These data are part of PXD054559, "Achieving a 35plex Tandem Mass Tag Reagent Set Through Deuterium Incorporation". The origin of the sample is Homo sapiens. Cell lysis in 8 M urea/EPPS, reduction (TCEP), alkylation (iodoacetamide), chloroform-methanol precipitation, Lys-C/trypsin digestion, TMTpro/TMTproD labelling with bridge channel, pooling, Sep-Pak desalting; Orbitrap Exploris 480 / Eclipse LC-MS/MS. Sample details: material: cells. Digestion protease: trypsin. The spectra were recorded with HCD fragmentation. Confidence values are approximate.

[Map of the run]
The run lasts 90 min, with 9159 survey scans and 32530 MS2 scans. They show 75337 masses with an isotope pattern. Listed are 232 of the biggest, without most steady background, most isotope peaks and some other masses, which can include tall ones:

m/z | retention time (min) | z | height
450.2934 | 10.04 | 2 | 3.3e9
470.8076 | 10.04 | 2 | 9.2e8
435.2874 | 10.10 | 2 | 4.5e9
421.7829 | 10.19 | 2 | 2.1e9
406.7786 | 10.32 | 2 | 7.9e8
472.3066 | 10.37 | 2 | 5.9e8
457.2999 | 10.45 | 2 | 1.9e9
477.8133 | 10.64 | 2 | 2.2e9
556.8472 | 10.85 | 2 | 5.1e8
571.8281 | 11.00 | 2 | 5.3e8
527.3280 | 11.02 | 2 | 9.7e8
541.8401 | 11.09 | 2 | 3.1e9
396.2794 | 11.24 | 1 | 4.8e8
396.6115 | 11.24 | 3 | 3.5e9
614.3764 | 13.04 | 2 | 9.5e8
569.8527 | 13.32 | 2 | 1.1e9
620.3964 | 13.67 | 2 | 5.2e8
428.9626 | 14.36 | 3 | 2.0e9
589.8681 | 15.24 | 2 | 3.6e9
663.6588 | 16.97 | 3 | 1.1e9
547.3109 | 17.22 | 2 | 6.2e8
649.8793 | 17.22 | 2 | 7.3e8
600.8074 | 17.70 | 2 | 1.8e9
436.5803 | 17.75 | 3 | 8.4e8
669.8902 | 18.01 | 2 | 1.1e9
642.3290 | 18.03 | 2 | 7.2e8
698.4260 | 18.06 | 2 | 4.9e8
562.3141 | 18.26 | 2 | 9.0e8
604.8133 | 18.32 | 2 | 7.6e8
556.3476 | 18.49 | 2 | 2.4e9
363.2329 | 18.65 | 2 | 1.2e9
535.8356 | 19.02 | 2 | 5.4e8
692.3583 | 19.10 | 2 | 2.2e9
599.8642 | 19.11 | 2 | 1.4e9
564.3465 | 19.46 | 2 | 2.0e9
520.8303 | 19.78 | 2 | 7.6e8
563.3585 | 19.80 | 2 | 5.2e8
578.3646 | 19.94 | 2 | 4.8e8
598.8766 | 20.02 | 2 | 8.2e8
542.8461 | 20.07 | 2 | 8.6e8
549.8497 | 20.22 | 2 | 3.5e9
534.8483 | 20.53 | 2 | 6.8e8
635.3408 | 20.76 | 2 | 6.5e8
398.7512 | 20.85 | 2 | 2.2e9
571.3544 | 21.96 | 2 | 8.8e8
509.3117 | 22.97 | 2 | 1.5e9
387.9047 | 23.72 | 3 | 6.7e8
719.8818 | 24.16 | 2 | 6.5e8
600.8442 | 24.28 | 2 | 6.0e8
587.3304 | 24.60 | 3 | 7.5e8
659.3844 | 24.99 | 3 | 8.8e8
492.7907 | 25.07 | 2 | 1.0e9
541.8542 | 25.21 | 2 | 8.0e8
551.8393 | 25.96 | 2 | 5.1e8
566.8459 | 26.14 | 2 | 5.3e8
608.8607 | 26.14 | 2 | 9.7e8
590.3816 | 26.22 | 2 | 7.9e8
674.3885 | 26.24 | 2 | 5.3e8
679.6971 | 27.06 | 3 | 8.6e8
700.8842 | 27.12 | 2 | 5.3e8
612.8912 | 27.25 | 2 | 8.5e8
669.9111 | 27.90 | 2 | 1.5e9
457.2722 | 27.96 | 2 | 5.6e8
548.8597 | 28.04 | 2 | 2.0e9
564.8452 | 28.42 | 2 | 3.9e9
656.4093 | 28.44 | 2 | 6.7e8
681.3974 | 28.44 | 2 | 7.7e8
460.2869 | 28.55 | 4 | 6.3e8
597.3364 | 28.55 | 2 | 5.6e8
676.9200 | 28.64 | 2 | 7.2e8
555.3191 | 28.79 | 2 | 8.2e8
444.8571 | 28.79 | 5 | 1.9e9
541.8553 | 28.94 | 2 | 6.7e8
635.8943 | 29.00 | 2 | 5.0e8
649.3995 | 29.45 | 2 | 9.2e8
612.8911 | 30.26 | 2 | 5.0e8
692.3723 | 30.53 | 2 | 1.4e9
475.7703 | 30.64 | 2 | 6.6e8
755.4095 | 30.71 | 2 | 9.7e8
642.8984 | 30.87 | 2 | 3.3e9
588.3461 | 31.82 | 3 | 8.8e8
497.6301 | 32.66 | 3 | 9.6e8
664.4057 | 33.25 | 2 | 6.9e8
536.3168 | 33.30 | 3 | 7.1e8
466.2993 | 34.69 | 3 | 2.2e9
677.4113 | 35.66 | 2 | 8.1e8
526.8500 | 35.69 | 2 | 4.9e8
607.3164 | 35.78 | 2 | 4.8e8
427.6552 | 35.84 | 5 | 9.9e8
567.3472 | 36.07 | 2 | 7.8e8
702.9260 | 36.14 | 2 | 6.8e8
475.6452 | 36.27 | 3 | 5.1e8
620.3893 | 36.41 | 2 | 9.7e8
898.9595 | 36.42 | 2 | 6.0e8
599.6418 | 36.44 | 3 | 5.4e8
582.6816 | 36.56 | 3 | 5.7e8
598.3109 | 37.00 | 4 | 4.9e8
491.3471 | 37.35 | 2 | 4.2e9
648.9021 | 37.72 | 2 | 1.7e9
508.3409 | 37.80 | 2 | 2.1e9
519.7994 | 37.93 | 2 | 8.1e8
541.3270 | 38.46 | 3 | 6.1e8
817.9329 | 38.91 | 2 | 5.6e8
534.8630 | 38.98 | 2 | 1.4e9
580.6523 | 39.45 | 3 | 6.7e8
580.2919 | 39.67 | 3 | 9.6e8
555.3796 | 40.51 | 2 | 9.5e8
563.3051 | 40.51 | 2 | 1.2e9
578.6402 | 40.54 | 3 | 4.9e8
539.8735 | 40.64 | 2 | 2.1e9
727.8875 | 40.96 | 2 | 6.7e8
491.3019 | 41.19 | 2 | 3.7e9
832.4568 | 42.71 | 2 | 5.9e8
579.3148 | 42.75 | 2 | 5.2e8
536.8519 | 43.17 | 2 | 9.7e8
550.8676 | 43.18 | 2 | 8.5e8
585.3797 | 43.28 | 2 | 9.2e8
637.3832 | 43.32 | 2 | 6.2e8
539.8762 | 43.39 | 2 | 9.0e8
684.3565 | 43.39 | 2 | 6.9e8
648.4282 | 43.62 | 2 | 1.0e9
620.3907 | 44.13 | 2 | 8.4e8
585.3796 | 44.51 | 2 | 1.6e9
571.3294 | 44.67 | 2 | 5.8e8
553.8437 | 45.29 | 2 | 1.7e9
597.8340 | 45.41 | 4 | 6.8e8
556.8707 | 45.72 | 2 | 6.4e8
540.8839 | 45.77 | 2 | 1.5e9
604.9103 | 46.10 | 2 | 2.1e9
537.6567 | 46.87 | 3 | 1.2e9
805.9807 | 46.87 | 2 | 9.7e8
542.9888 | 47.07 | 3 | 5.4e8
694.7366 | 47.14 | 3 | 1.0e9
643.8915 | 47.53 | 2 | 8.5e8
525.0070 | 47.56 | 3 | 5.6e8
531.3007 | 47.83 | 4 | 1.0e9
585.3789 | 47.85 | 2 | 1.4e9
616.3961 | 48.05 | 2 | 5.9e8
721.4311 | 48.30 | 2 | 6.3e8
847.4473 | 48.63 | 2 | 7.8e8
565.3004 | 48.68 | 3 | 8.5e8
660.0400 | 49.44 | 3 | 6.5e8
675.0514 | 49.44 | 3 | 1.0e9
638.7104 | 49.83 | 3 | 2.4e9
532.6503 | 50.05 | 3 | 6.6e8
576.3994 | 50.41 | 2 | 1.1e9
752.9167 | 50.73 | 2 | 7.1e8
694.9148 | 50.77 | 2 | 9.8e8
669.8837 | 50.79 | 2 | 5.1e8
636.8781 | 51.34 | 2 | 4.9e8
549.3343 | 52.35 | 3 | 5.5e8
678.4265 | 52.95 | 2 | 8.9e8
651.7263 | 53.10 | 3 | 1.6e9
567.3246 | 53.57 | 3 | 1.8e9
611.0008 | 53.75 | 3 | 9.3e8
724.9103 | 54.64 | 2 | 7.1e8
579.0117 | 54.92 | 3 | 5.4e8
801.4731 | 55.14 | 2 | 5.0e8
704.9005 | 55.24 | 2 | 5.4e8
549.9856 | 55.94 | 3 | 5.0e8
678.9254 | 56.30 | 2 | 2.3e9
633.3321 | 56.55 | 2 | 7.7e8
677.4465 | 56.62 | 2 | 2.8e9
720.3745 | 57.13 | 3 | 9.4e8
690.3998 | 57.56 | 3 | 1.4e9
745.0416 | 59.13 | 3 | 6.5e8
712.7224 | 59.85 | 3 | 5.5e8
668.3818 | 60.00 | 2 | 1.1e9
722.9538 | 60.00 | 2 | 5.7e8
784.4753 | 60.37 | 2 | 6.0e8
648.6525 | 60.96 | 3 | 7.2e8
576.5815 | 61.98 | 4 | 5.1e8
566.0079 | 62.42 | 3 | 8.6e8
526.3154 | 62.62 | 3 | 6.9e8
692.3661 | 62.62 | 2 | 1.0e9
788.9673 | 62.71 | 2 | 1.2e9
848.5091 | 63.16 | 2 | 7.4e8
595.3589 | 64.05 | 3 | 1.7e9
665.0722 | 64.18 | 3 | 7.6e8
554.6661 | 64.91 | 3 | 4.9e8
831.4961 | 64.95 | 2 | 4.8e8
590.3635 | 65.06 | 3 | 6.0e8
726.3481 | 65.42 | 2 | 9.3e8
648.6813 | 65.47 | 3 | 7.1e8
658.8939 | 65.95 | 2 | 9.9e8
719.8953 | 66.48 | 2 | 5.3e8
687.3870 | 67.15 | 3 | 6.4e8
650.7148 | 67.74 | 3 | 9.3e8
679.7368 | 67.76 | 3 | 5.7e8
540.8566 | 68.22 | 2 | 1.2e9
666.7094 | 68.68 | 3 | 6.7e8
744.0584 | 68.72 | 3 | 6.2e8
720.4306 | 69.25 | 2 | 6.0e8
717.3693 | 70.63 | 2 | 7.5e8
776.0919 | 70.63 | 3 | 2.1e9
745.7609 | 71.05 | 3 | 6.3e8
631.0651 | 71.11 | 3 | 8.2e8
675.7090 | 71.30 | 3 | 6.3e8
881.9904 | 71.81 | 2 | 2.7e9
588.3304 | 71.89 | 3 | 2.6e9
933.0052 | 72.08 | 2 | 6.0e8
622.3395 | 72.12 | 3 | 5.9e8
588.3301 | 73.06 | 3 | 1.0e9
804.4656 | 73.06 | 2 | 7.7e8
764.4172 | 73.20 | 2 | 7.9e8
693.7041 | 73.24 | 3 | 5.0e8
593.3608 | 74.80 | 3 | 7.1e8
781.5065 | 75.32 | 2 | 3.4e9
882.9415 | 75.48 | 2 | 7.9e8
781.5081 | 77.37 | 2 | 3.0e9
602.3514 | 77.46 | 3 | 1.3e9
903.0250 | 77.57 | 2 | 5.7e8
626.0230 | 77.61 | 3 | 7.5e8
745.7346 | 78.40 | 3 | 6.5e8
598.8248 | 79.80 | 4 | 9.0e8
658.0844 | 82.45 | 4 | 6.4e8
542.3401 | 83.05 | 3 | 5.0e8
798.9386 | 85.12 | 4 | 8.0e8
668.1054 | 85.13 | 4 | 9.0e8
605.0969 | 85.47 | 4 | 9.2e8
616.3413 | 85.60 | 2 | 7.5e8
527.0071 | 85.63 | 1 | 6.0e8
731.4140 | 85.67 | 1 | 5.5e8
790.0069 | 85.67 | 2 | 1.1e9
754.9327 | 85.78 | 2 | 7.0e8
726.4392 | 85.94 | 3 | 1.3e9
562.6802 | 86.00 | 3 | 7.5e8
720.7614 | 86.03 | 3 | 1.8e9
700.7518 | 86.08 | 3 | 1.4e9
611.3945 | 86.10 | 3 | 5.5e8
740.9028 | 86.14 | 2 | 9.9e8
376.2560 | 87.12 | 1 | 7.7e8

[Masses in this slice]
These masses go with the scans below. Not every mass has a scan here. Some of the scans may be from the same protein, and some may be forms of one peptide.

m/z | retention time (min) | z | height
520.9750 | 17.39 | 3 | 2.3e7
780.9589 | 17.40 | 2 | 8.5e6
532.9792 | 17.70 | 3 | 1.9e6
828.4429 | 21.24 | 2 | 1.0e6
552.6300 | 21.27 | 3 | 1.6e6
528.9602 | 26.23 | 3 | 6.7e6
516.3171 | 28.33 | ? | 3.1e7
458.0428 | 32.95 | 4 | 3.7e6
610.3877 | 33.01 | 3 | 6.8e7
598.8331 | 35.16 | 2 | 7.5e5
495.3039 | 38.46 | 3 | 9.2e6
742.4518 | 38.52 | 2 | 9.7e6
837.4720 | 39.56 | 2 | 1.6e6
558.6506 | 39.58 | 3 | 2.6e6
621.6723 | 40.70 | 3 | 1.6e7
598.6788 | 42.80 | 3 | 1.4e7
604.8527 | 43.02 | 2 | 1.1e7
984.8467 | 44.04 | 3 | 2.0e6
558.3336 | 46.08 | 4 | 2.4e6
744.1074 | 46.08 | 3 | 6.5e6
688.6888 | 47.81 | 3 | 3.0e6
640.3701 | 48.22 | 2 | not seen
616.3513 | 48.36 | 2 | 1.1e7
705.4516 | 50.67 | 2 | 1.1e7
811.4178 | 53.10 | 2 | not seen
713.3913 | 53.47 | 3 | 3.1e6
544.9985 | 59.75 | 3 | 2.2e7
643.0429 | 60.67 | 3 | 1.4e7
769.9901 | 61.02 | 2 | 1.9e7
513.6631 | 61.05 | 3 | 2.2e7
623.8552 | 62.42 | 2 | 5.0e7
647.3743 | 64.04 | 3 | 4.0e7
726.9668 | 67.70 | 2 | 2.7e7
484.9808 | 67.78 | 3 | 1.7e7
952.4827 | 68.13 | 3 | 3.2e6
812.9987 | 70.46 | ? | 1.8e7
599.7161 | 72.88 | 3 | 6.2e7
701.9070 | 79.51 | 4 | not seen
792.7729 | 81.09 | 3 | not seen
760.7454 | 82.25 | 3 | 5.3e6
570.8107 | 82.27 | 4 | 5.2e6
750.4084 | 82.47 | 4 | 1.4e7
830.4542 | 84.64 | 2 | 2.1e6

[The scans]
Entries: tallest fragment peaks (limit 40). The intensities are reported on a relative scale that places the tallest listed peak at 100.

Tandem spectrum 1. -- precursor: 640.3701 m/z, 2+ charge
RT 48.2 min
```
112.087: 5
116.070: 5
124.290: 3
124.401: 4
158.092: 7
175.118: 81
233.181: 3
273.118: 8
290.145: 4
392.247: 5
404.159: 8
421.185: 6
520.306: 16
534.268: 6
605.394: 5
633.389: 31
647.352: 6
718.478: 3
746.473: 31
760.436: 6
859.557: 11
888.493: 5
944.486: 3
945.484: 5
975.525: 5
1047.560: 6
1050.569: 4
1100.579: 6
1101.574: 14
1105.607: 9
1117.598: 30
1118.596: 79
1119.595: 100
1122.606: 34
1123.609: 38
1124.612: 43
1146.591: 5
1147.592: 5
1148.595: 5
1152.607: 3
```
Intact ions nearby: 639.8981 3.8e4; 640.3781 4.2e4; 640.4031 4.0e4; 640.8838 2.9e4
Likeliest peptide: [TMTpro]-SQLLIMDR
Confidence: confident
Explained peaks:
- 112.087: Imm-R-NH3
- 158.092: y1-NH3
- 175.118: y1
- 273.118: y2-NH3
- 290.145: y2
- 392.247: b1
- 404.159: y3-NH3
- 421.185: y3
- 520.306: b2
- 534.268: y4
- 605.394: a3
- 633.389: b3
- 647.352: y5
- 718.478: a4
- 746.473: b4
- 760.436: y6
- 859.557: b5
- 888.493: y7
- 1105.607: b7

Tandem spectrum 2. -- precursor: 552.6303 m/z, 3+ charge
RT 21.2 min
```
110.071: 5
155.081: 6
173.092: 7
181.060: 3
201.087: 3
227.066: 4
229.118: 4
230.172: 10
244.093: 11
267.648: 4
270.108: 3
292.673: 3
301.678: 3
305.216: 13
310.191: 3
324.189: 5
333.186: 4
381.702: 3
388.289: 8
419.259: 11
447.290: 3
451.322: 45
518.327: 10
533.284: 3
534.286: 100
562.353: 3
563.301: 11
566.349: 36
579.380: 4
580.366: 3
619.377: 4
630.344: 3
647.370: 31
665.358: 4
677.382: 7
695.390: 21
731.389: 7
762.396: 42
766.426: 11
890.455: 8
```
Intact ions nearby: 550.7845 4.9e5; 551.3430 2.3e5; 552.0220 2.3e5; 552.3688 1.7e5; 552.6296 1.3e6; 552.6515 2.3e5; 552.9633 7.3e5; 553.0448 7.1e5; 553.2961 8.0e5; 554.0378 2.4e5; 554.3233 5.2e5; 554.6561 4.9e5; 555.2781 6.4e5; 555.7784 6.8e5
Likeliest peptide: [TMTpro]-NDLDQAEDK[TMTpro]
Confidence: confident
Explained peaks:
- 173.092: AE-CO internal
- 201.087: AE internal
- 229.118: DL internal
- 244.093: DQ internal
- 305.216: whole tag
- 419.259: b1
- 451.322: y1
- 534.286: b2
- 566.349: y2
- 619.377: a3
- 630.344: b3-NH3
- 647.370: b3
- 677.382: y3-H2O
- 695.390: y3
- 762.396: b4
- 766.426: y4
- 890.455: b5

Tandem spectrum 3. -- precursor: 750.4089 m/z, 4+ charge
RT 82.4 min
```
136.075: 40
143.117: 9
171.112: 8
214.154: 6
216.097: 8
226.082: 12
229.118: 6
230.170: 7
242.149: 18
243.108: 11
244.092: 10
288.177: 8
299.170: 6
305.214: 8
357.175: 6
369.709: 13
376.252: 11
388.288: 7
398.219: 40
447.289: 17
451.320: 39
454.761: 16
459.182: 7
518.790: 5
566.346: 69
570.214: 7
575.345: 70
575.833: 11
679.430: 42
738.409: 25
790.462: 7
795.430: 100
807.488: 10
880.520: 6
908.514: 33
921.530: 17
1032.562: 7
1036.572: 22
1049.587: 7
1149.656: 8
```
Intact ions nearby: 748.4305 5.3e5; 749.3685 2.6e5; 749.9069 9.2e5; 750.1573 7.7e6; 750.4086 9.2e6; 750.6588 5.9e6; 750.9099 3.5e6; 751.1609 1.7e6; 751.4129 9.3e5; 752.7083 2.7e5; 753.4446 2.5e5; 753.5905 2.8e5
Likeliest peptide: [TMTpro]-AAQYGLQLVESQNELQNQLDK[TMTpro] as its M+1 isotope
Confidence: probable
Explained peaks:
- 136.075: Imm-Y
- 143.117: GL-CO internal
- 171.112: GL internal
- 214.154: LQ-CO internal
- 216.097: SQ internal
- 226.082: NE-H2O internal
- 229.118: VE internal
- 242.149: LQ internal
- 243.108: QN internal
- 244.092: NE internal
- 299.170: GLQ internal
- 305.214: whole tag
- 357.175: NEL internal
- 376.252: b1
- 447.289: b2
- 451.320: y1
- 459.182: ESQN internal
- 566.346: y2
- 575.345: b3
- 679.430: y3
- 738.409: b4
- 790.462: y4-NH3
- 795.430: b5
- 807.488: y4
- 880.520: a6
- 908.514: b6
- 921.530: y5
- 1032.562: y6-NH3
- 1036.572: b7
- 1049.587: y6
- 1149.656: b8

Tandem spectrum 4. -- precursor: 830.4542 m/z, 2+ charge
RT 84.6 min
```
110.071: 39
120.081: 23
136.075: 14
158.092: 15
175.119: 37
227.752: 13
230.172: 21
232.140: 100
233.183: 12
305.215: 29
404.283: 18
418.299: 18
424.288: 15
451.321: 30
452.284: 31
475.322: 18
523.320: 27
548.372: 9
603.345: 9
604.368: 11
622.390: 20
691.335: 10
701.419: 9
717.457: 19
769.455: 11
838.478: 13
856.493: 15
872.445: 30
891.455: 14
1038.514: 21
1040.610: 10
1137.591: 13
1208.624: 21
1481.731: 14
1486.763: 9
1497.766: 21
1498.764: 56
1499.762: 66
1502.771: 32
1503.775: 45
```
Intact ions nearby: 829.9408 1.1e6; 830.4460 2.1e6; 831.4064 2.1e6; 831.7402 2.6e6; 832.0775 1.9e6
Likeliest peptide: [TMTpro]-FAVFSIAVSSDGR
Confidence: confident
Explained peaks:
- 120.081: Imm-F
- 158.092: y1-NH3
- 175.119: y1
- 232.140: y2
- 305.215: whole tag
- 424.288: a1
- 452.284: b1
- 523.320: b2
- 622.390: b3
- 691.335: y7
- 769.455: b4
- 838.478: b5-H2O
- 856.493: b5
- 891.455: y9
- 1038.514: y10
- 1040.610: b7
- 1137.591: y11
- 1208.624: y12

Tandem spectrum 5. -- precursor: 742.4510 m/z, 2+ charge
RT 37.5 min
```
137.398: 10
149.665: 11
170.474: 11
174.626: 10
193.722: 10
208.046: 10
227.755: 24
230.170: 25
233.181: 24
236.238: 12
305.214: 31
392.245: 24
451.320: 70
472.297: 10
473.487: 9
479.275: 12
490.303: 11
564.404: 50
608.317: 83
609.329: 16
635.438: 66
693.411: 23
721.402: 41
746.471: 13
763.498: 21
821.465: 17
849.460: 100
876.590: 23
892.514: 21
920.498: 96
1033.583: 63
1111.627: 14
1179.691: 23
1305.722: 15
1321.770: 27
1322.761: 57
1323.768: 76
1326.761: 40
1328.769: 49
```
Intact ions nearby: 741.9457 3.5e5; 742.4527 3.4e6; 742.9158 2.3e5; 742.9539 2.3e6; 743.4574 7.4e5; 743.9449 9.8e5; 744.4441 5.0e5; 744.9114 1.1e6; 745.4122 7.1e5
Likeliest peptide: [TMTpro]-SSELQAIK[TMTpro]
Confidence: confident
Explained peaks:
- 305.214: whole tag
- 392.245: b1
- 451.320: y1
- 479.275: b2
- 564.404: y2
- 608.317: b3
- 635.438: y3
- 693.411: a4
- 721.402: b4
- 746.471: y4-NH3
- 763.498: y4
- 821.465: a5
- 849.460: b5
- 876.590: y5
- 920.498: b6
- 1033.583: b7

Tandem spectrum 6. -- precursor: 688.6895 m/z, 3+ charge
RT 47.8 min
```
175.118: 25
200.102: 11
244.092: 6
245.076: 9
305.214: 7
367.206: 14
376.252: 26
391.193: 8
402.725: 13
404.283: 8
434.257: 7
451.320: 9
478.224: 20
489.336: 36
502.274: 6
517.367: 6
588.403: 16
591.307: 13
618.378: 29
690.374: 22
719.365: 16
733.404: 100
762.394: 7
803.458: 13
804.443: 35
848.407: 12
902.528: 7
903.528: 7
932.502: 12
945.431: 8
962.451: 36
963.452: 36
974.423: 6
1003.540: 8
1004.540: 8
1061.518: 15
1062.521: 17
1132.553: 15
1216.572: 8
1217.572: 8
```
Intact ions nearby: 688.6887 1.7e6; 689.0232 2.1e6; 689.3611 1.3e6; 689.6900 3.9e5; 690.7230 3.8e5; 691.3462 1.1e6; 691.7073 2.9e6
Likeliest peptide: [TMTpro]-ALEDAQAVNEQLSSER
Confidence: confident
Explained peaks:
- 175.118: y1
- 200.102: AQ internal
- 244.092: NE internal
- 245.076: ED internal
- 305.214: whole tag
- 376.252: b1
- 391.193: y3
- 478.224: y4
- 489.336: b2
- 591.307: y5
- 618.378: b3
- 719.365: y6
- 733.404: b4
- 804.443: b5
- 848.407: y7
- 932.502: b6
- 945.431: y8-NH3
- 962.451: y8
- 963.452: y8 iso1
- 1003.540: b7
- 1004.540: b7 iso1
- 1061.518: y9
- 1062.521: y9 iso1
- 1132.553: y10

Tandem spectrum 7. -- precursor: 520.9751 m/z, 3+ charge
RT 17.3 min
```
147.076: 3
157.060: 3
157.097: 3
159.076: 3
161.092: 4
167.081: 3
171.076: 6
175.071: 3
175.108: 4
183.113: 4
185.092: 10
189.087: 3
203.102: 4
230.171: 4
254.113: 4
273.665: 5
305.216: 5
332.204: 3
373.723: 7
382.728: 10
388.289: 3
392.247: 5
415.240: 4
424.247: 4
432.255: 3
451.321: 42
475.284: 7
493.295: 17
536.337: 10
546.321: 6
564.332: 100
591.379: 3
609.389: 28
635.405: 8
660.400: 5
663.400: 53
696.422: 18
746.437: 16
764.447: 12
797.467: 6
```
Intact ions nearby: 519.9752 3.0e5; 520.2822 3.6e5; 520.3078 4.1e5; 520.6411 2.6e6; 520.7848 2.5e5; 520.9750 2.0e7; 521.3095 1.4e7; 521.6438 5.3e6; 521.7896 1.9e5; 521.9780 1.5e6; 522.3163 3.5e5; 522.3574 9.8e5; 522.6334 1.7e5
Likeliest peptide: [TMTpro]-STAVTTSSAK[TMTpro]
Confidence: confident
Explained peaks:
- 147.076: SS-CO internal
- 157.060: SS-H2O internal
- 159.076: SA internal
- 161.092: TS-CO internal
- 171.076: TS-H2O internal
- 175.071: SS internal
- 175.108: TT-CO internal
- 185.092: TT-H2O internal
- 189.087: TS internal
- 203.102: TT internal
- 305.216: whole tag
- 392.247: b1
- 451.321: y1
- 475.284: b2-H2O
- 493.295: b2
- 536.337: a3
- 546.321: b3-H2O
- 564.332: b3
- 591.379: y3-H2O
- 609.389: y3
- 635.405: a4
- 663.400: b4
- 696.422: y4
- 746.437: b5-H2O
- 764.447: b5
- 797.467: y5

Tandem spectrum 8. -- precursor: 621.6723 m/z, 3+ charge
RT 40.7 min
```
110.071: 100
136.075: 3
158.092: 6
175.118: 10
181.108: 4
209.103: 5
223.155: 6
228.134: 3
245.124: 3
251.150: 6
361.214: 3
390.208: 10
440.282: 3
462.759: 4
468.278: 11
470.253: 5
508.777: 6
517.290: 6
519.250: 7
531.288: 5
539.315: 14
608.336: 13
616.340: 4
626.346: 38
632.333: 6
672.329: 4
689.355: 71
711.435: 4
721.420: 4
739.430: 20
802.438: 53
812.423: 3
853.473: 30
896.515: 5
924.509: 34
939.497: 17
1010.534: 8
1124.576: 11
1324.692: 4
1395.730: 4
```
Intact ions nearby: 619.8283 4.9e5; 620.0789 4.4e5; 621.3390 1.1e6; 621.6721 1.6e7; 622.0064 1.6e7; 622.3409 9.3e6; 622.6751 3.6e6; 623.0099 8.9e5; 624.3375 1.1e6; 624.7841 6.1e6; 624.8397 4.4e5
Likeliest peptide: [TMTpro]-YASINAHLGIEQSR
Confidence: confident
Explained peaks:
- 110.071: Imm-H
- 136.075: Imm-Y
- 158.092: y1-NH3
- 175.118: y1
- 181.108: AH-CO internal
- 209.103: AH internal
- 223.155: HL-CO internal
- 228.134: IN internal
- 245.124: y2-NH3
- 251.150: HL internal
- 390.208: y3
- 440.282: a1
- 468.278: b1
- 470.253: y8 2+
- 519.250: y4
- 531.288: b7 2+
- 539.315: b2
- 608.336: b3-H2O
- 616.340: b9 2+
- 626.346: b3
- 632.333: y5
- 672.329: y6-NH3
- 689.355: y6
- 711.435: a4
- 721.420: b4-H2O
- 739.430: b4
- 802.438: y7
- 853.473: b5
- 896.515: a6
- 924.509: b6
- 939.497: y8
- 1010.534: y9
- 1124.576: y10
- 1324.692: y12
- 1395.730: y13

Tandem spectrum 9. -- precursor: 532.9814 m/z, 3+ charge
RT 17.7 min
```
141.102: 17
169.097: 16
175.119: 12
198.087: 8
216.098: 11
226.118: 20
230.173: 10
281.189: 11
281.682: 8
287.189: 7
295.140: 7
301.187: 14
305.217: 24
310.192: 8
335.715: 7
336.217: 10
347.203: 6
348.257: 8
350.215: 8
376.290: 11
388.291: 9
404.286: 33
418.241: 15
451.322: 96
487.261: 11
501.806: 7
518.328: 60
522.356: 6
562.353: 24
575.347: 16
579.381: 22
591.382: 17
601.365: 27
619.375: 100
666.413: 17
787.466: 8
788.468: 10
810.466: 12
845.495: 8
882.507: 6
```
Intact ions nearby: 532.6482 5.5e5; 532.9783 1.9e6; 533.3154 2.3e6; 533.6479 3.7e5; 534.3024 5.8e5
Likeliest peptide: [TMTpro]-VNTPAGSSQK[TMTpro]
Confidence: probable
Explained peaks:
- 141.102: PA-CO internal
- 169.097: PA internal
- 198.087: NT-H2O internal
- 216.098: NT internal
- 226.118: PAG internal
- 281.682: y2-NH3 2+
- 305.217: whole tag
- 376.290: a1
- 404.286: b1
- 451.322: y1
- 518.328: b2
- 562.353: y2-NH3
- 579.381: y2
- 591.382: a3
- 601.365: b3-H2O
- 619.375: b3
- 666.413: y3
- 787.466: b5
- 810.466: y5

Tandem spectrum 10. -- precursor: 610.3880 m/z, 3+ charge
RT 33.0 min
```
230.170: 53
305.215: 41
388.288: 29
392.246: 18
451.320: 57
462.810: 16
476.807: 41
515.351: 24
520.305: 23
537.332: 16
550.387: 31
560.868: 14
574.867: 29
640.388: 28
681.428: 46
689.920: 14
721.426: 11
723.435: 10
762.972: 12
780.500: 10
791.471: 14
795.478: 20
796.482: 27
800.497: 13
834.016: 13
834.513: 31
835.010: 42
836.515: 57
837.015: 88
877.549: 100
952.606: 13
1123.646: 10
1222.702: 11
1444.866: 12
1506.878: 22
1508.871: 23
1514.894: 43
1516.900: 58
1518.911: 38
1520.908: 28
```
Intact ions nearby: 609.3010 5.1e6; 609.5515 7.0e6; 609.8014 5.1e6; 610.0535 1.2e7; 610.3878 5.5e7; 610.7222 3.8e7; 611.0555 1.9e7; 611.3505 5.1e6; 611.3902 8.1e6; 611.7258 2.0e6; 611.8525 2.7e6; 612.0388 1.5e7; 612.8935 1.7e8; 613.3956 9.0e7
Likeliest peptide: [TMTpro]-SQK[TMTpro]PVMVK[TMTpro]
Confidence: confident
Explained peaks:
- 305.215: whole tag
- 392.246: b1
- 451.320: y1
- 476.807: b3 2+
- 520.305: b2
- 550.387: y2
- 574.867: b5 2+
- 640.388: b6 2+
- 681.428: y3
- 689.920: b7 2+
- 780.500: y4
- 877.549: y5
- 952.606: b3

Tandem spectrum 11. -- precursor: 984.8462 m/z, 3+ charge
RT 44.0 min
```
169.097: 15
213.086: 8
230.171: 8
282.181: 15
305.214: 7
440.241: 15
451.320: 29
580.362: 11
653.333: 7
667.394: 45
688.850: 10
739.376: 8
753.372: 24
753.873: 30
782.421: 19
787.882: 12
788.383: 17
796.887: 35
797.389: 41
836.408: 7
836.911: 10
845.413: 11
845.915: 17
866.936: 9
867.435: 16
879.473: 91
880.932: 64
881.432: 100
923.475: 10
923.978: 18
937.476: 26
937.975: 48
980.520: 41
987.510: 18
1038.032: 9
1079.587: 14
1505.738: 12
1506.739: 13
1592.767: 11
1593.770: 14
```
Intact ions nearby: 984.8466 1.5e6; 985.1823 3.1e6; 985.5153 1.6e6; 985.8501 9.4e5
Likeliest peptide: [TMTpro]-ELEREESGAAESPALVTPDSEK[TMTpro]
Confidence: confident
Explained peaks:
- 169.097: PA internal
- 213.086: PD internal
- 282.181: PAL internal
- 305.214: whole tag
- 440.241: y5 2+
- 451.320: y1
- 580.362: y2
- 653.333: b9 2+
- 667.394: y3
- 688.850: b10 2+
- 753.372: b11 2+
- 753.873: b11 2+ iso1
- 782.421: y4
- 787.882: b12-H2O 2+
- 788.383: b12-H2O 2+ iso1
- 796.887: b12 2+
- 797.389: b12 2+ iso1
- 836.408: b13-H2O 2+
- 836.911: b13-H2O 2+ iso1
- 845.413: b13 2+
- 845.915: b13 2+ iso1
- 879.473: y5
- 880.932: b14 2+
- 881.432: b14 2+ iso1
- 923.475: y16-NH3 2+
- 923.978: y16-NH3 2+ iso1
- 937.476: b15 2+
- 937.975: b15 2+ iso1
- 980.520: y6
- 987.510: y17-H2O 2+
- 1079.587: y7
- 1505.738: b11
- 1506.739: b11 iso1
- 1592.767: b12
- 1593.770: b12 iso1

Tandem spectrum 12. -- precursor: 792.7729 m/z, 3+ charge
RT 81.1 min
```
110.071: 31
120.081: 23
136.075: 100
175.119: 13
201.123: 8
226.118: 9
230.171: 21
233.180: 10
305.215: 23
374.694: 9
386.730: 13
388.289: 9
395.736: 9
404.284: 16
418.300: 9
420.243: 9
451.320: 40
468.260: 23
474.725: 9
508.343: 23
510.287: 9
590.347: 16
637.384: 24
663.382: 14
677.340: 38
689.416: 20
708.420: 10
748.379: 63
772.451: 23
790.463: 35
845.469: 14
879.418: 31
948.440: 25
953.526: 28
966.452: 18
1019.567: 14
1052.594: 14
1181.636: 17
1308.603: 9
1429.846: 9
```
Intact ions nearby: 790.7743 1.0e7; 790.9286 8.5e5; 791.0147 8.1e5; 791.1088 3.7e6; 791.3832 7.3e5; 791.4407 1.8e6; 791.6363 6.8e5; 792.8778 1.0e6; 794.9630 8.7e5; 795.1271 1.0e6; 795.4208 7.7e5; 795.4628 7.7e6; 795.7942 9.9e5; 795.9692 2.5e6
Likeliest peptide: [TMTpro]-IDSYLREIEGSFPNK[TMTpro]
Confidence: probable
Explained peaks:
- 120.081: Imm-F
- 136.075: Imm-Y
- 451.320: y1
- 468.260: y6-H2O 2+
- 953.526: y6
- 1052.594: b6
- 1181.636: b7

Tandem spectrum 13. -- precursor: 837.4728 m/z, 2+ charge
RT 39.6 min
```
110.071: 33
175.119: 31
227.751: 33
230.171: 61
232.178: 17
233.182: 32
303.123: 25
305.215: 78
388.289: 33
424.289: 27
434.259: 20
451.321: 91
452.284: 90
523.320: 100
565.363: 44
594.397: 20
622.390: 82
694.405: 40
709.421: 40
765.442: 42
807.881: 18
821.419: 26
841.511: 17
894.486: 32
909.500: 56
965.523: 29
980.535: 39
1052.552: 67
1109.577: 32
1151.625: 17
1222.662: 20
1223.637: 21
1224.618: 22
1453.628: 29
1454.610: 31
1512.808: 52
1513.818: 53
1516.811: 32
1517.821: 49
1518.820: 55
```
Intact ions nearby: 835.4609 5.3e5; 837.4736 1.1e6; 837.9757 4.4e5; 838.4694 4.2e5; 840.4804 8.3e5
Likeliest peptide: [TMTpro]-FAVSAEAENK[TMTpro]
Confidence: confident
Explained peaks:
- 305.215: whole tag
- 424.289: a1
- 451.321: y1
- 452.284: b1
- 523.320: b2
- 565.363: y2
- 594.397: a3
- 622.390: b3
- 694.405: y3
- 709.421: b4
- 765.442: y4
- 894.486: y5
- 909.500: b6
- 965.523: y6
- 980.535: b7
- 1052.552: y7
- 1109.577: b8
- 1151.625: y8
- 1222.662: y9

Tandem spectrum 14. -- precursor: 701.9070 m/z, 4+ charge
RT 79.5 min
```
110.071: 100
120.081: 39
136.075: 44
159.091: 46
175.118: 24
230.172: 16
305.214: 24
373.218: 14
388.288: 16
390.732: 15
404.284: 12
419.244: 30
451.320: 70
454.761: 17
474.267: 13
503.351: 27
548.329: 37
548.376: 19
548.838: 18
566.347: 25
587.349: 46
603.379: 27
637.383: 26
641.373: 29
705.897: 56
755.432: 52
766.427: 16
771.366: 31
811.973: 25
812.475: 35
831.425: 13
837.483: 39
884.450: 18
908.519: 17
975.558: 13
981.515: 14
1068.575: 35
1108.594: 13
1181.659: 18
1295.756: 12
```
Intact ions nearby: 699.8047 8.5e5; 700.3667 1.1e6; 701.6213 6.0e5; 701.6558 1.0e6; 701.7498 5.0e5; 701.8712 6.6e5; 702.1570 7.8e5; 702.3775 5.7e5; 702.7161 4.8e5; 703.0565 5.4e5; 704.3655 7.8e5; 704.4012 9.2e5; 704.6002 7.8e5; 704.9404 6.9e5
Likeliest peptide: [TMTpro]-ATEGK[TMTpro]WEVLIGSSHILTPTR as its M+1 isotope
Confidence: confident
Explained peaks:
- 110.071: Imm-H
- 159.091: Imm-W
- 175.118: y1
- 305.214: whole tag
- 373.218: y3
- 419.244: y7 2+
- 474.267: y4
- 548.329: b5 2+
- 587.349: y5
- 641.373: b6 2+
- 705.897: b7 2+
- 755.432: b8 2+
- 811.973: b9 2+
- 812.475: b9 2+ iso1
- 837.483: y7
- 975.558: b13-NH3 2+
- 1068.575: y10
- 1181.659: y11

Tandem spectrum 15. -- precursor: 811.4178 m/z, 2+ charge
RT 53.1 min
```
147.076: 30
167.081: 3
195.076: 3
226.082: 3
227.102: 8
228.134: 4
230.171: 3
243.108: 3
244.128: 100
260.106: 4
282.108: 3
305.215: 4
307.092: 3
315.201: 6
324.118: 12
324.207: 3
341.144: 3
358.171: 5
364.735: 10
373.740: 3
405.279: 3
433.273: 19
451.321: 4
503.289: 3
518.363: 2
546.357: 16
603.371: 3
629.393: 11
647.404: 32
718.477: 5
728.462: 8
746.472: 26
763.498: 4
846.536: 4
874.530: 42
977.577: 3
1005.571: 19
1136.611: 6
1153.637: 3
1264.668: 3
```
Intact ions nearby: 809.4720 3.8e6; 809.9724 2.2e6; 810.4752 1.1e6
Likeliest peptide: [TMTpro]-QLTVQMMQNPQ
Confidence: confident
Explained peaks:
- 147.076: y1
- 227.102: y2-NH3
- 228.134: VQ internal
- 243.108: QN internal
- 244.128: y2
- 260.106: QM internal
- 305.215: whole tag
- 341.144: y3-NH3
- 358.171: y3
- 405.279: a1
- 433.273: b1
- 518.363: a2
- 546.357: b2
- 629.393: b3-H2O
- 647.404: b3
- 718.477: a4
- 728.462: b4-H2O
- 746.472: b4
- 846.536: a5
- 874.530: b5
- 977.577: a6
- 1005.571: b6
- 1136.611: b7
- 1264.668: b8

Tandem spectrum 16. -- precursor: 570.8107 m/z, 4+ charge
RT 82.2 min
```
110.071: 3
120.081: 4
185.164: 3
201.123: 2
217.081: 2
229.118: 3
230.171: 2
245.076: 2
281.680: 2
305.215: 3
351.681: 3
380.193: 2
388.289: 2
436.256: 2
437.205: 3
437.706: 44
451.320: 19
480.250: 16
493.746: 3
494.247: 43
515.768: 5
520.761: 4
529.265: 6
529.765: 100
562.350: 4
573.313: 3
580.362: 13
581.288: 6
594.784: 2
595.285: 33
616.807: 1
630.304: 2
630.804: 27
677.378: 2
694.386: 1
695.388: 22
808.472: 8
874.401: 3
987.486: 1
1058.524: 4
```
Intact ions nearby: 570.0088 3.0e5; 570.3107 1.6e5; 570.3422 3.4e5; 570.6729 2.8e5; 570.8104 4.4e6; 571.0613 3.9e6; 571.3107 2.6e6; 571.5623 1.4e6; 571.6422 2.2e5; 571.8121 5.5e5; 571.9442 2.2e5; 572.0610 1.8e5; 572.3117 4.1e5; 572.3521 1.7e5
Likeliest peptide: [TMTpro]-MHEGDLAMALVLDEK[TMTpro]
Confidence: confident
Explained peaks:
- 110.071: Imm-H
- 201.123: DL-CO internal
- 217.081: DE-CO internal
- 229.118: DL internal
- 245.076: DE internal
- 281.680: y2-H2O 2+
- 305.215: whole tag
- 351.681: b3 2+
- 380.193: b4 2+
- 436.256: b1
- 437.706: b5 2+
- 451.320: y1
- 494.247: b6 2+
- 520.761: b7-H2O 2+
- 529.765: b7 2+
- 562.350: y2-H2O
- 573.313: b2
- 580.362: y2
- 595.285: b8 2+
- 630.804: b9 2+
- 677.378: y3-H2O
- 695.388: y3
- 808.472: y4
- 874.401: b5
- 987.486: b6
- 1058.524: b7

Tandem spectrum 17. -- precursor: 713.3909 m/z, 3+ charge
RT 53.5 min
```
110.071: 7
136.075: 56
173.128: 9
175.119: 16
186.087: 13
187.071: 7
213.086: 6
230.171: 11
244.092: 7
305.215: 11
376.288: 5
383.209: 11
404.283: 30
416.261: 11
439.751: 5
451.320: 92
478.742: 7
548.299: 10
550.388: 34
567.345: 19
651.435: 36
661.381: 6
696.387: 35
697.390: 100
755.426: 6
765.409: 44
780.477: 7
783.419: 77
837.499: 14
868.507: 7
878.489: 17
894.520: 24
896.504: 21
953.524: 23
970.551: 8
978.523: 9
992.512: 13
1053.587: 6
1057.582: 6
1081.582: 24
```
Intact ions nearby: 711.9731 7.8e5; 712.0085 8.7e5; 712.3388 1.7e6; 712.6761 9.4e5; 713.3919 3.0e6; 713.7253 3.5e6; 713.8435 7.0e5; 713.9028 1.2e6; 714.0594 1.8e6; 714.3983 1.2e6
Likeliest peptide: [TMTpro]-VYESIGQYGGETVK[TMTpro]
Confidence: confident
Explained peaks:
- 136.075: Imm-Y
- 186.087: GQ internal
- 187.071: GE internal
- 244.092: GGE internal
- 305.215: whole tag
- 376.288: a1
- 404.283: b1
- 451.320: y1
- 550.388: y2
- 567.345: b2
- 651.435: y3
- 696.387: b3
- 755.426: a4
- 765.409: b4-H2O
- 780.477: y4
- 783.419: b4
- 837.499: y5
- 868.507: a5
- 878.489: b5-H2O
- 894.520: y6
- 896.504: b5
- 953.524: b6
- 1053.587: a7
- 1057.582: y7
- 1081.582: b7

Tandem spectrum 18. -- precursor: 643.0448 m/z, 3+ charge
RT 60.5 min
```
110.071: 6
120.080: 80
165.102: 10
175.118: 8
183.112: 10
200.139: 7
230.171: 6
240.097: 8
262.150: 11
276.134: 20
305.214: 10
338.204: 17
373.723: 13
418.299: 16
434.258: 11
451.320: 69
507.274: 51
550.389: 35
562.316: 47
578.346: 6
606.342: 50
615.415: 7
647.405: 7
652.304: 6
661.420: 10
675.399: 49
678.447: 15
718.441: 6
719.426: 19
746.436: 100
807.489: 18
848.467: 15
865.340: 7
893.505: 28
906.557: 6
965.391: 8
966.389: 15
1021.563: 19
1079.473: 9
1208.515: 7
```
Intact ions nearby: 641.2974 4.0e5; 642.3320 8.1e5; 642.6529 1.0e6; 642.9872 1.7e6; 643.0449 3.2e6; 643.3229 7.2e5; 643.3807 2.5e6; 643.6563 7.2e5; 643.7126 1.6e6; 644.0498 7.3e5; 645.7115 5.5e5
Likeliest peptide: [TMTpro]-EQLAFQVEQVK[TMTpro]
Confidence: confident
Explained peaks:
- 120.080: Imm-F
- 276.134: FQ internal
- 305.214: whole tag
- 434.258: b1
- 451.320: y1
- 550.389: y2
- 562.316: b2
- 647.405: a3
- 661.420: y3-NH3
- 675.399: b3
- 678.447: y3
- 718.441: a4
- 746.436: b4
- 807.489: y4
- 893.505: b5
- 906.557: y5
- 1021.563: b6

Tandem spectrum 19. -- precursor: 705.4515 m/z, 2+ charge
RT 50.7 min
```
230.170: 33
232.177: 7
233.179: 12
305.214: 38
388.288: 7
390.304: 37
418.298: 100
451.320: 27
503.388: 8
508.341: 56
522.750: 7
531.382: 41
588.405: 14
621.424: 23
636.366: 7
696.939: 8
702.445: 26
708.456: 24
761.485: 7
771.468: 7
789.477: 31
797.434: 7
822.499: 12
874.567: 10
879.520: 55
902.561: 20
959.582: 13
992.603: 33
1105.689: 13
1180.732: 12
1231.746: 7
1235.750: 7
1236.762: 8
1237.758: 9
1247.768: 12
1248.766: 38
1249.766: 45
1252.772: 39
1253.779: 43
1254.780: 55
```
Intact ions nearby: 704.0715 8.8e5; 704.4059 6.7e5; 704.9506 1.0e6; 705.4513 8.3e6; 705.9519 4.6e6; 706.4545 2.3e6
Likeliest peptide: [TMTpro]-LIGNSLGK[TMTpro]
Confidence: confident
Explained peaks:
- 305.214: whole tag
- 390.304: a1
- 418.298: b1
- 451.320: y1
- 503.388: a2
- 508.341: y2
- 531.382: b2
- 588.405: b3
- 621.424: y3
- 696.939: prec-NH3 2+
- 702.445: b4
- 708.456: y4
- 761.485: a5
- 771.468: b5-H2O
- 789.477: b5
- 822.499: y5
- 874.567: a6
- 879.520: y6
- 902.561: b6
- 959.582: b7
- 992.603: y7

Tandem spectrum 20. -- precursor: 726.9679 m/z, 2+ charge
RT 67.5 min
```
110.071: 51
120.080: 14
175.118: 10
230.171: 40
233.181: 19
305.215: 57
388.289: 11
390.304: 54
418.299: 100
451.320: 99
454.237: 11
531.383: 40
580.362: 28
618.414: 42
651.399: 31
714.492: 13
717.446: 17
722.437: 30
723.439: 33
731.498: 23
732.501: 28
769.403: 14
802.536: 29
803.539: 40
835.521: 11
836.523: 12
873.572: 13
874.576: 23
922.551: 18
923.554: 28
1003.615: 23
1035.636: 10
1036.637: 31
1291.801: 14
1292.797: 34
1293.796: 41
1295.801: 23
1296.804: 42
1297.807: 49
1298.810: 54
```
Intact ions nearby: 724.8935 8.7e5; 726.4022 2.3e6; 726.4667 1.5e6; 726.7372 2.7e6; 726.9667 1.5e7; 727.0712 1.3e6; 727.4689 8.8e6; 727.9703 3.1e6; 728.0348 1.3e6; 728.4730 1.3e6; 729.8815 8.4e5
Likeliest peptide: [TMTpro]-ILSLAAEK[TMTpro]
Confidence: confident
Explained peaks:
- 305.215: whole tag
- 390.304: a1
- 418.299: b1
- 451.320: y1
- 531.383: b2
- 580.362: y2
- 618.414: b3
- 651.399: y3
- 722.437: y4
- 731.498: b4
- 802.536: b5
- 835.521: y5
- 873.572: b6
- 922.551: y6
- 1035.636: y7

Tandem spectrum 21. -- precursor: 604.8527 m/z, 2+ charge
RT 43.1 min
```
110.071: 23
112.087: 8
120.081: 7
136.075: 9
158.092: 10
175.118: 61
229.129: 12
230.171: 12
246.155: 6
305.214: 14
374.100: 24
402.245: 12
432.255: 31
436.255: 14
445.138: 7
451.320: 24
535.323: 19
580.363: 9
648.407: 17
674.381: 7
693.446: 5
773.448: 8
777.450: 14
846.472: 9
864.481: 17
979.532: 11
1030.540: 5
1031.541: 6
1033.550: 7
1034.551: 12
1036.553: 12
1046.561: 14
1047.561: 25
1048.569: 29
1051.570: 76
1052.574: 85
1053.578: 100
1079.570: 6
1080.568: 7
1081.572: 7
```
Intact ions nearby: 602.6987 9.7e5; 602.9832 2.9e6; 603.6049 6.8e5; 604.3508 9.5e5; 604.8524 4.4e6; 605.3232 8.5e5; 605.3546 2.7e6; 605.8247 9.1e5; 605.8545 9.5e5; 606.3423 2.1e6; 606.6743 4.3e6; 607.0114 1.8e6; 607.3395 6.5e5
Likeliest peptide: [TMTpro]-MVLESVAR
Confidence: confident
Explained peaks:
- 112.087: Imm-R-NH3
- 158.092: y1-NH3
- 175.118: y1
- 229.129: y2-NH3
- 246.155: y2
- 305.214: whole tag
- 432.255: y4
- 436.255: b1
- 535.323: b2
- 648.407: b3
- 674.381: y6
- 773.448: y7
- 777.450: b4
- 846.472: b5-H2O
- 864.481: b5

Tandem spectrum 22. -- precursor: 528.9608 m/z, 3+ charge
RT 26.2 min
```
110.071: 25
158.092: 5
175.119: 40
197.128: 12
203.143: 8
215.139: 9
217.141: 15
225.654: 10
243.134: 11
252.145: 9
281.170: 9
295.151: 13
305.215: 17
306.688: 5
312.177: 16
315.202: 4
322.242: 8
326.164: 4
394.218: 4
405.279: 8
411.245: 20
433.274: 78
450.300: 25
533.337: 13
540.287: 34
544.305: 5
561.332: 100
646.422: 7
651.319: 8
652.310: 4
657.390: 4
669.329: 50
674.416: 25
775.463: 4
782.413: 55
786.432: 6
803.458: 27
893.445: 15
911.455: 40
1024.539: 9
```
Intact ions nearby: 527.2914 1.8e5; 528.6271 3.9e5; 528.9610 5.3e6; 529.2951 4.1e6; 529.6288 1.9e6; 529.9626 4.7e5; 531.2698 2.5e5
Likeliest peptide: [TMTpro]-QQLELEEVHR
Confidence: confident
Explained peaks:
- 110.071: Imm-H
- 158.092: y1-NH3
- 175.119: y1
- 215.139: LE-CO internal
- 243.134: LE internal
- 295.151: y2-NH3
- 305.215: whole tag
- 312.177: y2
- 326.164: y5-H2O 2+
- 394.218: y3-NH3
- 405.279: a1
- 411.245: y3
- 433.274: b1
- 533.337: a2
- 540.287: y4
- 544.305: b2-NH3
- 561.332: b2
- 646.422: a3
- 651.319: y5-H2O
- 652.310: y5-NH3
- 657.390: b3-NH3
- 669.329: y5
- 674.416: b3
- 775.463: a4
- 782.413: y6
- 786.432: b4-NH3
- 803.458: b4
- 893.445: y7-H2O
- 911.455: y7
- 1024.539: y8

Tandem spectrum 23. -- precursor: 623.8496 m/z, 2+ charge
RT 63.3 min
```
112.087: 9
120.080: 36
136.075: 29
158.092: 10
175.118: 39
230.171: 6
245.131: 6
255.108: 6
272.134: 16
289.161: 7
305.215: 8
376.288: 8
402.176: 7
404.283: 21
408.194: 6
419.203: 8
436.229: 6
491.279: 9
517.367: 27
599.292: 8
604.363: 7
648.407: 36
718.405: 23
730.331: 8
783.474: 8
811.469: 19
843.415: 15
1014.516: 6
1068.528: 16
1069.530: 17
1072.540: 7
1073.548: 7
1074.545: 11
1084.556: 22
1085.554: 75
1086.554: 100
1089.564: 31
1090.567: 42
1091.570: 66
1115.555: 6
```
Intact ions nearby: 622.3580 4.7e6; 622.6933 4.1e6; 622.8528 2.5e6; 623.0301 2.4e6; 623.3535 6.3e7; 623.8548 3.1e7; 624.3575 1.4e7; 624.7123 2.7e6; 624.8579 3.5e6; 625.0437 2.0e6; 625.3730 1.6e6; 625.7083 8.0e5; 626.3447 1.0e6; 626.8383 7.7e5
Likeliest peptide: [TMTpro]-VLMYFNR
Confidence: confident
Explained peaks:
- 112.087: Imm-R-NH3
- 120.080: Imm-F
- 136.075: Imm-Y
- 158.092: y1-NH3
- 175.118: y1
- 272.134: y2-NH3
- 289.161: y2
- 305.215: whole tag
- 376.288: a1
- 404.283: b1
- 408.194: LMY internal
- 419.203: y3-NH3
- 436.229: y3
- 517.367: b2
- 599.292: y4
- 648.407: b3
- 730.331: y5
- 783.474: a4
- 811.469: b4
- 843.415: y6

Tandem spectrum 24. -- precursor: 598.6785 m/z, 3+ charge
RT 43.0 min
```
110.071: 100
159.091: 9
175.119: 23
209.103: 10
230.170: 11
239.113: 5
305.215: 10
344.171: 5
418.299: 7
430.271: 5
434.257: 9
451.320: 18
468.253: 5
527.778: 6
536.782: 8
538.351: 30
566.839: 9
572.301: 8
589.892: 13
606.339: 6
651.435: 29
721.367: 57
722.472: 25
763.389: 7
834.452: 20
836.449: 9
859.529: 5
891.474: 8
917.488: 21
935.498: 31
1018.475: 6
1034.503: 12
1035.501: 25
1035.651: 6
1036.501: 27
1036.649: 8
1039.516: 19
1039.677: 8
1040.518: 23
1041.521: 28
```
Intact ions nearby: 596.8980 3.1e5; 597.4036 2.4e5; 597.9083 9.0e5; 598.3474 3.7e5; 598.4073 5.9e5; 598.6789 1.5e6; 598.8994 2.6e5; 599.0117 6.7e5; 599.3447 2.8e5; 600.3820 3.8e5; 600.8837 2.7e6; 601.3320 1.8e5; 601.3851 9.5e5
Likeliest peptide: [TMTpro]-ETADITHALSK[TMTpro]
Confidence: confident
Explained peaks:
- 110.071: Imm-H
- 209.103: HA internal
- 239.113: TH internal
- 305.215: whole tag
- 430.271: y5 2+
- 434.257: b1
- 451.320: y1
- 527.778: b7-H2O 2+
- 536.782: b7 2+
- 538.351: y2
- 572.301: b8 2+
- 606.339: b3
- 651.435: y3
- 721.367: b4
- 722.472: y4
- 834.452: b5
- 859.529: y5
- 917.488: b6-H2O
- 935.498: b6

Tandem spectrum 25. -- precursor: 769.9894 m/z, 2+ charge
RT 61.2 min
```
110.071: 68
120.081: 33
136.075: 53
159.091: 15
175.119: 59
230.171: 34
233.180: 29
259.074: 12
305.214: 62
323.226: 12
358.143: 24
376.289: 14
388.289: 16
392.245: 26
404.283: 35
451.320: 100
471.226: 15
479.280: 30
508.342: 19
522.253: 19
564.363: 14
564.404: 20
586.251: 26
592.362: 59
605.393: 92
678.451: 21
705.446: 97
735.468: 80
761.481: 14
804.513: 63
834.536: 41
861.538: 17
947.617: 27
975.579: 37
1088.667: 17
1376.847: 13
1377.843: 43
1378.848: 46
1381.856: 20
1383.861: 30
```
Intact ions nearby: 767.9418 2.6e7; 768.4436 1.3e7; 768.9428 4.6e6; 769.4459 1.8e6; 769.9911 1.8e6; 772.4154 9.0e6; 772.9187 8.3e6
Likeliest peptide: [TMTpro]-SSLLVGNLK[TMTpro]
Confidence: confident
Explained peaks:
- 305.214: whole tag
- 392.245: b1
- 451.320: y1
- 479.280: b2
- 564.363: a3
- 564.404: y2
- 592.362: b3
- 678.451: y3
- 705.446: b4
- 735.468: y4
- 761.481: prec-NH3 2+
- 804.513: b5
- 834.536: y5
- 861.538: b6
- 947.617: y6
- 975.579: b7
- 1088.667: b8

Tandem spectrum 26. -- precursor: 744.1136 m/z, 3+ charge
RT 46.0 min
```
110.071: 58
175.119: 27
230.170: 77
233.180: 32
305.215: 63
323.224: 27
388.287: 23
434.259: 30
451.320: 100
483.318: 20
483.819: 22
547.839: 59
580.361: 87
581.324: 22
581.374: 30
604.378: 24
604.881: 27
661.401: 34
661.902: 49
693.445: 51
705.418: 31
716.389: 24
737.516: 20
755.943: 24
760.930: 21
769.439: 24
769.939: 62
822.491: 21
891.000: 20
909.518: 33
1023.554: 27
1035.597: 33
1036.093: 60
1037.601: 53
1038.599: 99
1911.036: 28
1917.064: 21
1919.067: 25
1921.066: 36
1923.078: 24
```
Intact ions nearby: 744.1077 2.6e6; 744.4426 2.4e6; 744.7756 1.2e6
Likeliest peptide: [TMTpro]-K[TMTpro]VEELNSEIEK[TMTpro]
Confidence: probable
Explained peaks:
- 305.215: whole tag
- 451.320: y1
- 483.318: b3 2+
- 483.819: b3 2+ iso1
- 547.839: b4 2+
- 580.361: y2
- 604.378: b5 2+
- 604.881: b5 2+ iso1
- 661.401: b6 2+
- 661.902: b6 2+ iso1
- 693.445: y3
- 737.516: b1
- 760.930: b8-NH3 2+
- 769.439: b8 2+
- 822.491: y4
- 909.518: y5
- 1023.554: y6

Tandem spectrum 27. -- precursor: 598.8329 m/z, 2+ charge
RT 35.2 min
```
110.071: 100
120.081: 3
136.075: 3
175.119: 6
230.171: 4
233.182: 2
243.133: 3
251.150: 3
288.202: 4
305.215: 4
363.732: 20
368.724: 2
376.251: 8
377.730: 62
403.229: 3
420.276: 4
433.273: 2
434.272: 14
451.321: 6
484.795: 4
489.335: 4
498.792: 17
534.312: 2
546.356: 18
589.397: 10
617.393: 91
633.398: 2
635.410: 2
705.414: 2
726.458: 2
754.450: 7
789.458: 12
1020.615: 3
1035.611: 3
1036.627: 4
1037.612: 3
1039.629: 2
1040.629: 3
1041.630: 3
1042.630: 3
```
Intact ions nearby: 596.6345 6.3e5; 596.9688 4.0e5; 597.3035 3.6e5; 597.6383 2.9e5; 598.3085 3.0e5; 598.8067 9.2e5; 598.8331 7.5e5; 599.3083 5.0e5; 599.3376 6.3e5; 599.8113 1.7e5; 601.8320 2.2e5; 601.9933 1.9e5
Likeliest peptide: unassigned

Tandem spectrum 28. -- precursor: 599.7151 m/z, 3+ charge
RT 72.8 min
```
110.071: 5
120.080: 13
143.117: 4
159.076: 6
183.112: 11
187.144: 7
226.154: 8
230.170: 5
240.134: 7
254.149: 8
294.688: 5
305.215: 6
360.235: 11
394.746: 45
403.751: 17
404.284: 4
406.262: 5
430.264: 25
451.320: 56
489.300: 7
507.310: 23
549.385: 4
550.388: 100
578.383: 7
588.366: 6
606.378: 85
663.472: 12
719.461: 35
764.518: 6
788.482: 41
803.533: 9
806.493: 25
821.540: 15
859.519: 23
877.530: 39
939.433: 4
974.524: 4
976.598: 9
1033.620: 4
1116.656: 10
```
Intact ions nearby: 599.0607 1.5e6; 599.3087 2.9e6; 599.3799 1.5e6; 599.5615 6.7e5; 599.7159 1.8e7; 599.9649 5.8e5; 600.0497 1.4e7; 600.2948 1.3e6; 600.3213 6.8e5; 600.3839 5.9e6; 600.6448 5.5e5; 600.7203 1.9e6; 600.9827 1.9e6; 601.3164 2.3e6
Likeliest peptide: [TMTpro]-TTVISAVGTIVK[TMTpro]
Confidence: confident
Explained peaks:
- 159.076: SA internal
- 305.215: whole tag
- 406.262: b1
- 451.320: y1
- 489.300: b2-H2O
- 507.310: b2
- 550.388: y2
- 578.383: a3
- 588.366: b3-H2O
- 606.378: b3
- 663.472: y3
- 719.461: b4
- 764.518: y4
- 788.482: b5-H2O
- 803.533: y5-H2O
- 806.493: b5
- 821.540: y5
- 859.519: b6-H2O
- 877.530: b6
- 976.598: b7
- 1033.620: b8
- 1116.656: b9-H2O

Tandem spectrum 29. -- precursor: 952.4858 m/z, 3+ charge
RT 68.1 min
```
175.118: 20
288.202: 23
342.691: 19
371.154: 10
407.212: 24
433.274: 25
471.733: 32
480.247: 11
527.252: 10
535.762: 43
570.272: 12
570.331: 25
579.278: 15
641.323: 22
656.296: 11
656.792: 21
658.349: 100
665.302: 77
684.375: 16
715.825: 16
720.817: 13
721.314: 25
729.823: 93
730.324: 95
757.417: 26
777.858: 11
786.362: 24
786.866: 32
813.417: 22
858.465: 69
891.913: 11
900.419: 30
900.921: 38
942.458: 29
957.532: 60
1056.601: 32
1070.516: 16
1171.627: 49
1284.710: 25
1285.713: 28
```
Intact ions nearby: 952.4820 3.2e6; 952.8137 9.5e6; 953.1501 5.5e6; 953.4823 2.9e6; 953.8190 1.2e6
Likeliest peptide: [TMTpro]-QHNEEQSGDELLDVVTVPSGELR
Confidence: confident
Explained peaks:
- 175.118: y1
- 288.202: y2
- 342.691: b3 2+
- 371.154: PSGE internal
- 407.212: b4 2+
- 433.274: b1
- 471.733: b5 2+
- 527.252: b6-NH3 2+
- 535.762: b6 2+
- 570.272: b7-H2O 2+
- 570.331: b2
- 579.278: b7 2+
- 641.323: y6-NH3
- 656.296: b9-H2O 2+
- 656.792: b9-NH3 2+
- 658.349: y6
- 665.302: b9 2+
- 684.375: b3
- 720.817: b10-H2O 2+
- 721.314: b10-NH3 2+
- 729.823: b10 2+
- 730.324: b10 2+ iso1
- 757.417: y7
- 777.858: b11-NH3 2+
- 786.362: b11 2+
- 786.866: b11 2+ iso1
- 813.417: b4
- 858.465: y8
- 891.913: b13-NH3 2+
- 900.419: b13 2+
- 900.921: b13 2+ iso1
- 942.458: b5
- 957.532: y9
- 1056.601: y10
- 1070.516: b6
- 1171.627: y11
- 1284.710: y12
- 1285.713: y12 iso1

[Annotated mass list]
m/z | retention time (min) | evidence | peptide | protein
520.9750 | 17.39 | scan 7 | [TMTpro]-STAVTTSSAK[TMTpro] | RALY
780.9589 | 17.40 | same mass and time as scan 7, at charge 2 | [TMTpro]-STAVTTSSAK[TMTpro] | RALY
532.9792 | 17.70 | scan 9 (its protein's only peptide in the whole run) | [TMTpro]-VNTPAGSSQK[TMTpro] | VPS72 (rests on one peptide)
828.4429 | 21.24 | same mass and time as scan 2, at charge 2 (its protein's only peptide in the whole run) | [TMTpro]-NDLDQAEDK[TMTpro] | RABGAP1L (rests on one peptide)
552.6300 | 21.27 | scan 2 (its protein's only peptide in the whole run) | [TMTpro]-NDLDQAEDK[TMTpro] | RABGAP1L (rests on one peptide)
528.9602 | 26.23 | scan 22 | [TMTpro]-QQLELEEVHR | CEP131
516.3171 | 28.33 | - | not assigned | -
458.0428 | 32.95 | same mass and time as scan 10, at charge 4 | [TMTpro]-SQK[TMTpro]PVMVK[TMTpro] | RPL28
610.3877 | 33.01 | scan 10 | [TMTpro]-SQK[TMTpro]PVMVK[TMTpro] | RPL28
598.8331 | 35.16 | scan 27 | not assigned | -
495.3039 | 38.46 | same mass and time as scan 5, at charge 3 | [TMTpro]-SSELQAIK[TMTpro] | RALY
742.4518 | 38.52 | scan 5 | [TMTpro]-SSELQAIK[TMTpro] | RALY
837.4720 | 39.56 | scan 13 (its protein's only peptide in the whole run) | [TMTpro]-FAVSAEAENK[TMTpro] | KHNYN (rests on one peptide)
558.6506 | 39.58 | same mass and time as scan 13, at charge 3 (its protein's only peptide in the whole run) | [TMTpro]-FAVSAEAENK[TMTpro] | KHNYN (rests on one peptide)
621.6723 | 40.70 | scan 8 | [TMTpro]-YASINAHLGIEQSR | CSNK1A1 (or a close relative)
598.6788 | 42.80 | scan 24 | [TMTpro]-ETADITHALSK[TMTpro] | RAB3GAP1
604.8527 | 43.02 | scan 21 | [TMTpro]-MVLESVAR | CISD2
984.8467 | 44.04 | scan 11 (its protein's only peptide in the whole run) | [TMTpro]-ELEREESGAAESPALVTPDSEK[TMTpro] | KTI12 (rests on one peptide)
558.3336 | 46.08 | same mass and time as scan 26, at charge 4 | [TMTpro]-K[TMTpro]VEELNSEIEK[TMTpro] | CDK5RAP2
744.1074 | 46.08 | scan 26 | [TMTpro]-K[TMTpro]VEELNSEIEK[TMTpro] | CDK5RAP2
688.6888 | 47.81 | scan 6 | [TMTpro]-ALEDAQAVNEQLSSER | CEP131
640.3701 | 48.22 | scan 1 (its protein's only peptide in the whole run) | [TMTpro]-SQLLIMDR | STXBP2 (rests on one peptide)
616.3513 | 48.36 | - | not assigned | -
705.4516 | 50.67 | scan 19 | [TMTpro]-LIGNSLGK[TMTpro] | RAB3GAP1
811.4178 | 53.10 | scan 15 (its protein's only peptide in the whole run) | [TMTpro]-QLTVQMMQNPQ | NAP1L1 (rests on one peptide)
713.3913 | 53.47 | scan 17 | [TMTpro]-VYESIGQYGGETVK[TMTpro] | PALS1
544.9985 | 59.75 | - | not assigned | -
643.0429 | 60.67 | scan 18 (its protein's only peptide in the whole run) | [TMTpro]-EQLAFQVEQVK[TMTpro] | HIP1R (rests on one peptide)
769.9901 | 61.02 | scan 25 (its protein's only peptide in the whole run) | [TMTpro]-SSLLVGNLK[TMTpro] | PHC2 (rests on one peptide)
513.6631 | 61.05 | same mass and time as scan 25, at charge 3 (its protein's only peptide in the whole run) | [TMTpro]-SSLLVGNLK[TMTpro] | PHC2 (rests on one peptide)
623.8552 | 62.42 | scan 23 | [TMTpro]-VLMYFNR | CSNK1A1
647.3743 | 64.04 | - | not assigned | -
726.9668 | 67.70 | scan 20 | [TMTpro]-ILSLAAEK[TMTpro] | FANCI
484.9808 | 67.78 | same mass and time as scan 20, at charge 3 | [TMTpro]-ILSLAAEK[TMTpro] | FANCI
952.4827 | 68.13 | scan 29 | [TMTpro]-QHNEEQSGDELLDVVTVPSGELR | FANCI
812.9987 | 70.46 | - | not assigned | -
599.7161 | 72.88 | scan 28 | [TMTpro]-TTVISAVGTIVK[TMTpro] | SAP30BP
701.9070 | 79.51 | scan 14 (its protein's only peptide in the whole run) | [TMTpro]-ATEGK[TMTpro]WEVLIGSSHILTPTR as its M+1 isotope | STXBP2 (rests on one peptide)
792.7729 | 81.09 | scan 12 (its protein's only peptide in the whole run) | [TMTpro]-IDSYLREIEGSFPNK[TMTpro] | DNAH2 (rests on one peptide)
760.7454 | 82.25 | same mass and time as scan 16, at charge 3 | [TMTpro]-MHEGDLAMALVLDEK[TMTpro] | CDK5RAP2
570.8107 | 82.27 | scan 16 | [TMTpro]-MHEGDLAMALVLDEK[TMTpro] | CDK5RAP2
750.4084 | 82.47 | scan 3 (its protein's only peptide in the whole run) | [TMTpro]-AAQYGLQLVESQNELQNQLDK[TMTpro] as its M+1 isotope | SPDL1 (rests on one peptide)
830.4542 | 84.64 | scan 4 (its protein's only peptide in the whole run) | [TMTpro]-FAVFSIAVSSDGR | DCAF11 (rests on one peptide)

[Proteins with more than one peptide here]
- Scans 1 and 14: 2 peptides of Syntaxin-binding protein 2 (STXBP2, Q15833). These scans cover residues 228-235 and 556-575 of its 593 residues.
- Scans 5 and 7: 2 peptides of RNA-binding protein Raly (RALY, Q9UKM9). These scans cover residues 170-179 and 184-191 of its 306 residues.
- Scans 6 and 22: 2 peptides of Centrosomal protein of 131 kDa (CEP131, Q9UPN4). These scans cover residues 978-993 and 1029-1038 of its 1083 residues.
- Scans 8 and 23: 2 peptides of Casein kinase I isoform alpha (CSNK1A1, P48729). These scans cover residues 187-200 and 210-216 of its 337 residues. 1 of the peptides could also come from a close relative.
- Scans 16 and 26: 2 peptides of CDK5 regulatory subunit-associated protein 2 (CDK5RAP2, Q96SN8). These scans cover residues 205-219 and 333-343 of its 1893 residues.
- Scans 19 and 24: 2 peptides of Rab3 GTPase-activating protein catalytic subunit (RAB3GAP1, Q15042). These scans cover residues 39-46 and 356-366 of its 981 residues.
- Scans 20 and 29: 2 peptides of Fanconi anemia group I protein (FANCI, Q9NVI1). These scans cover residues 5-12 and 243-265 of its 1328 residues.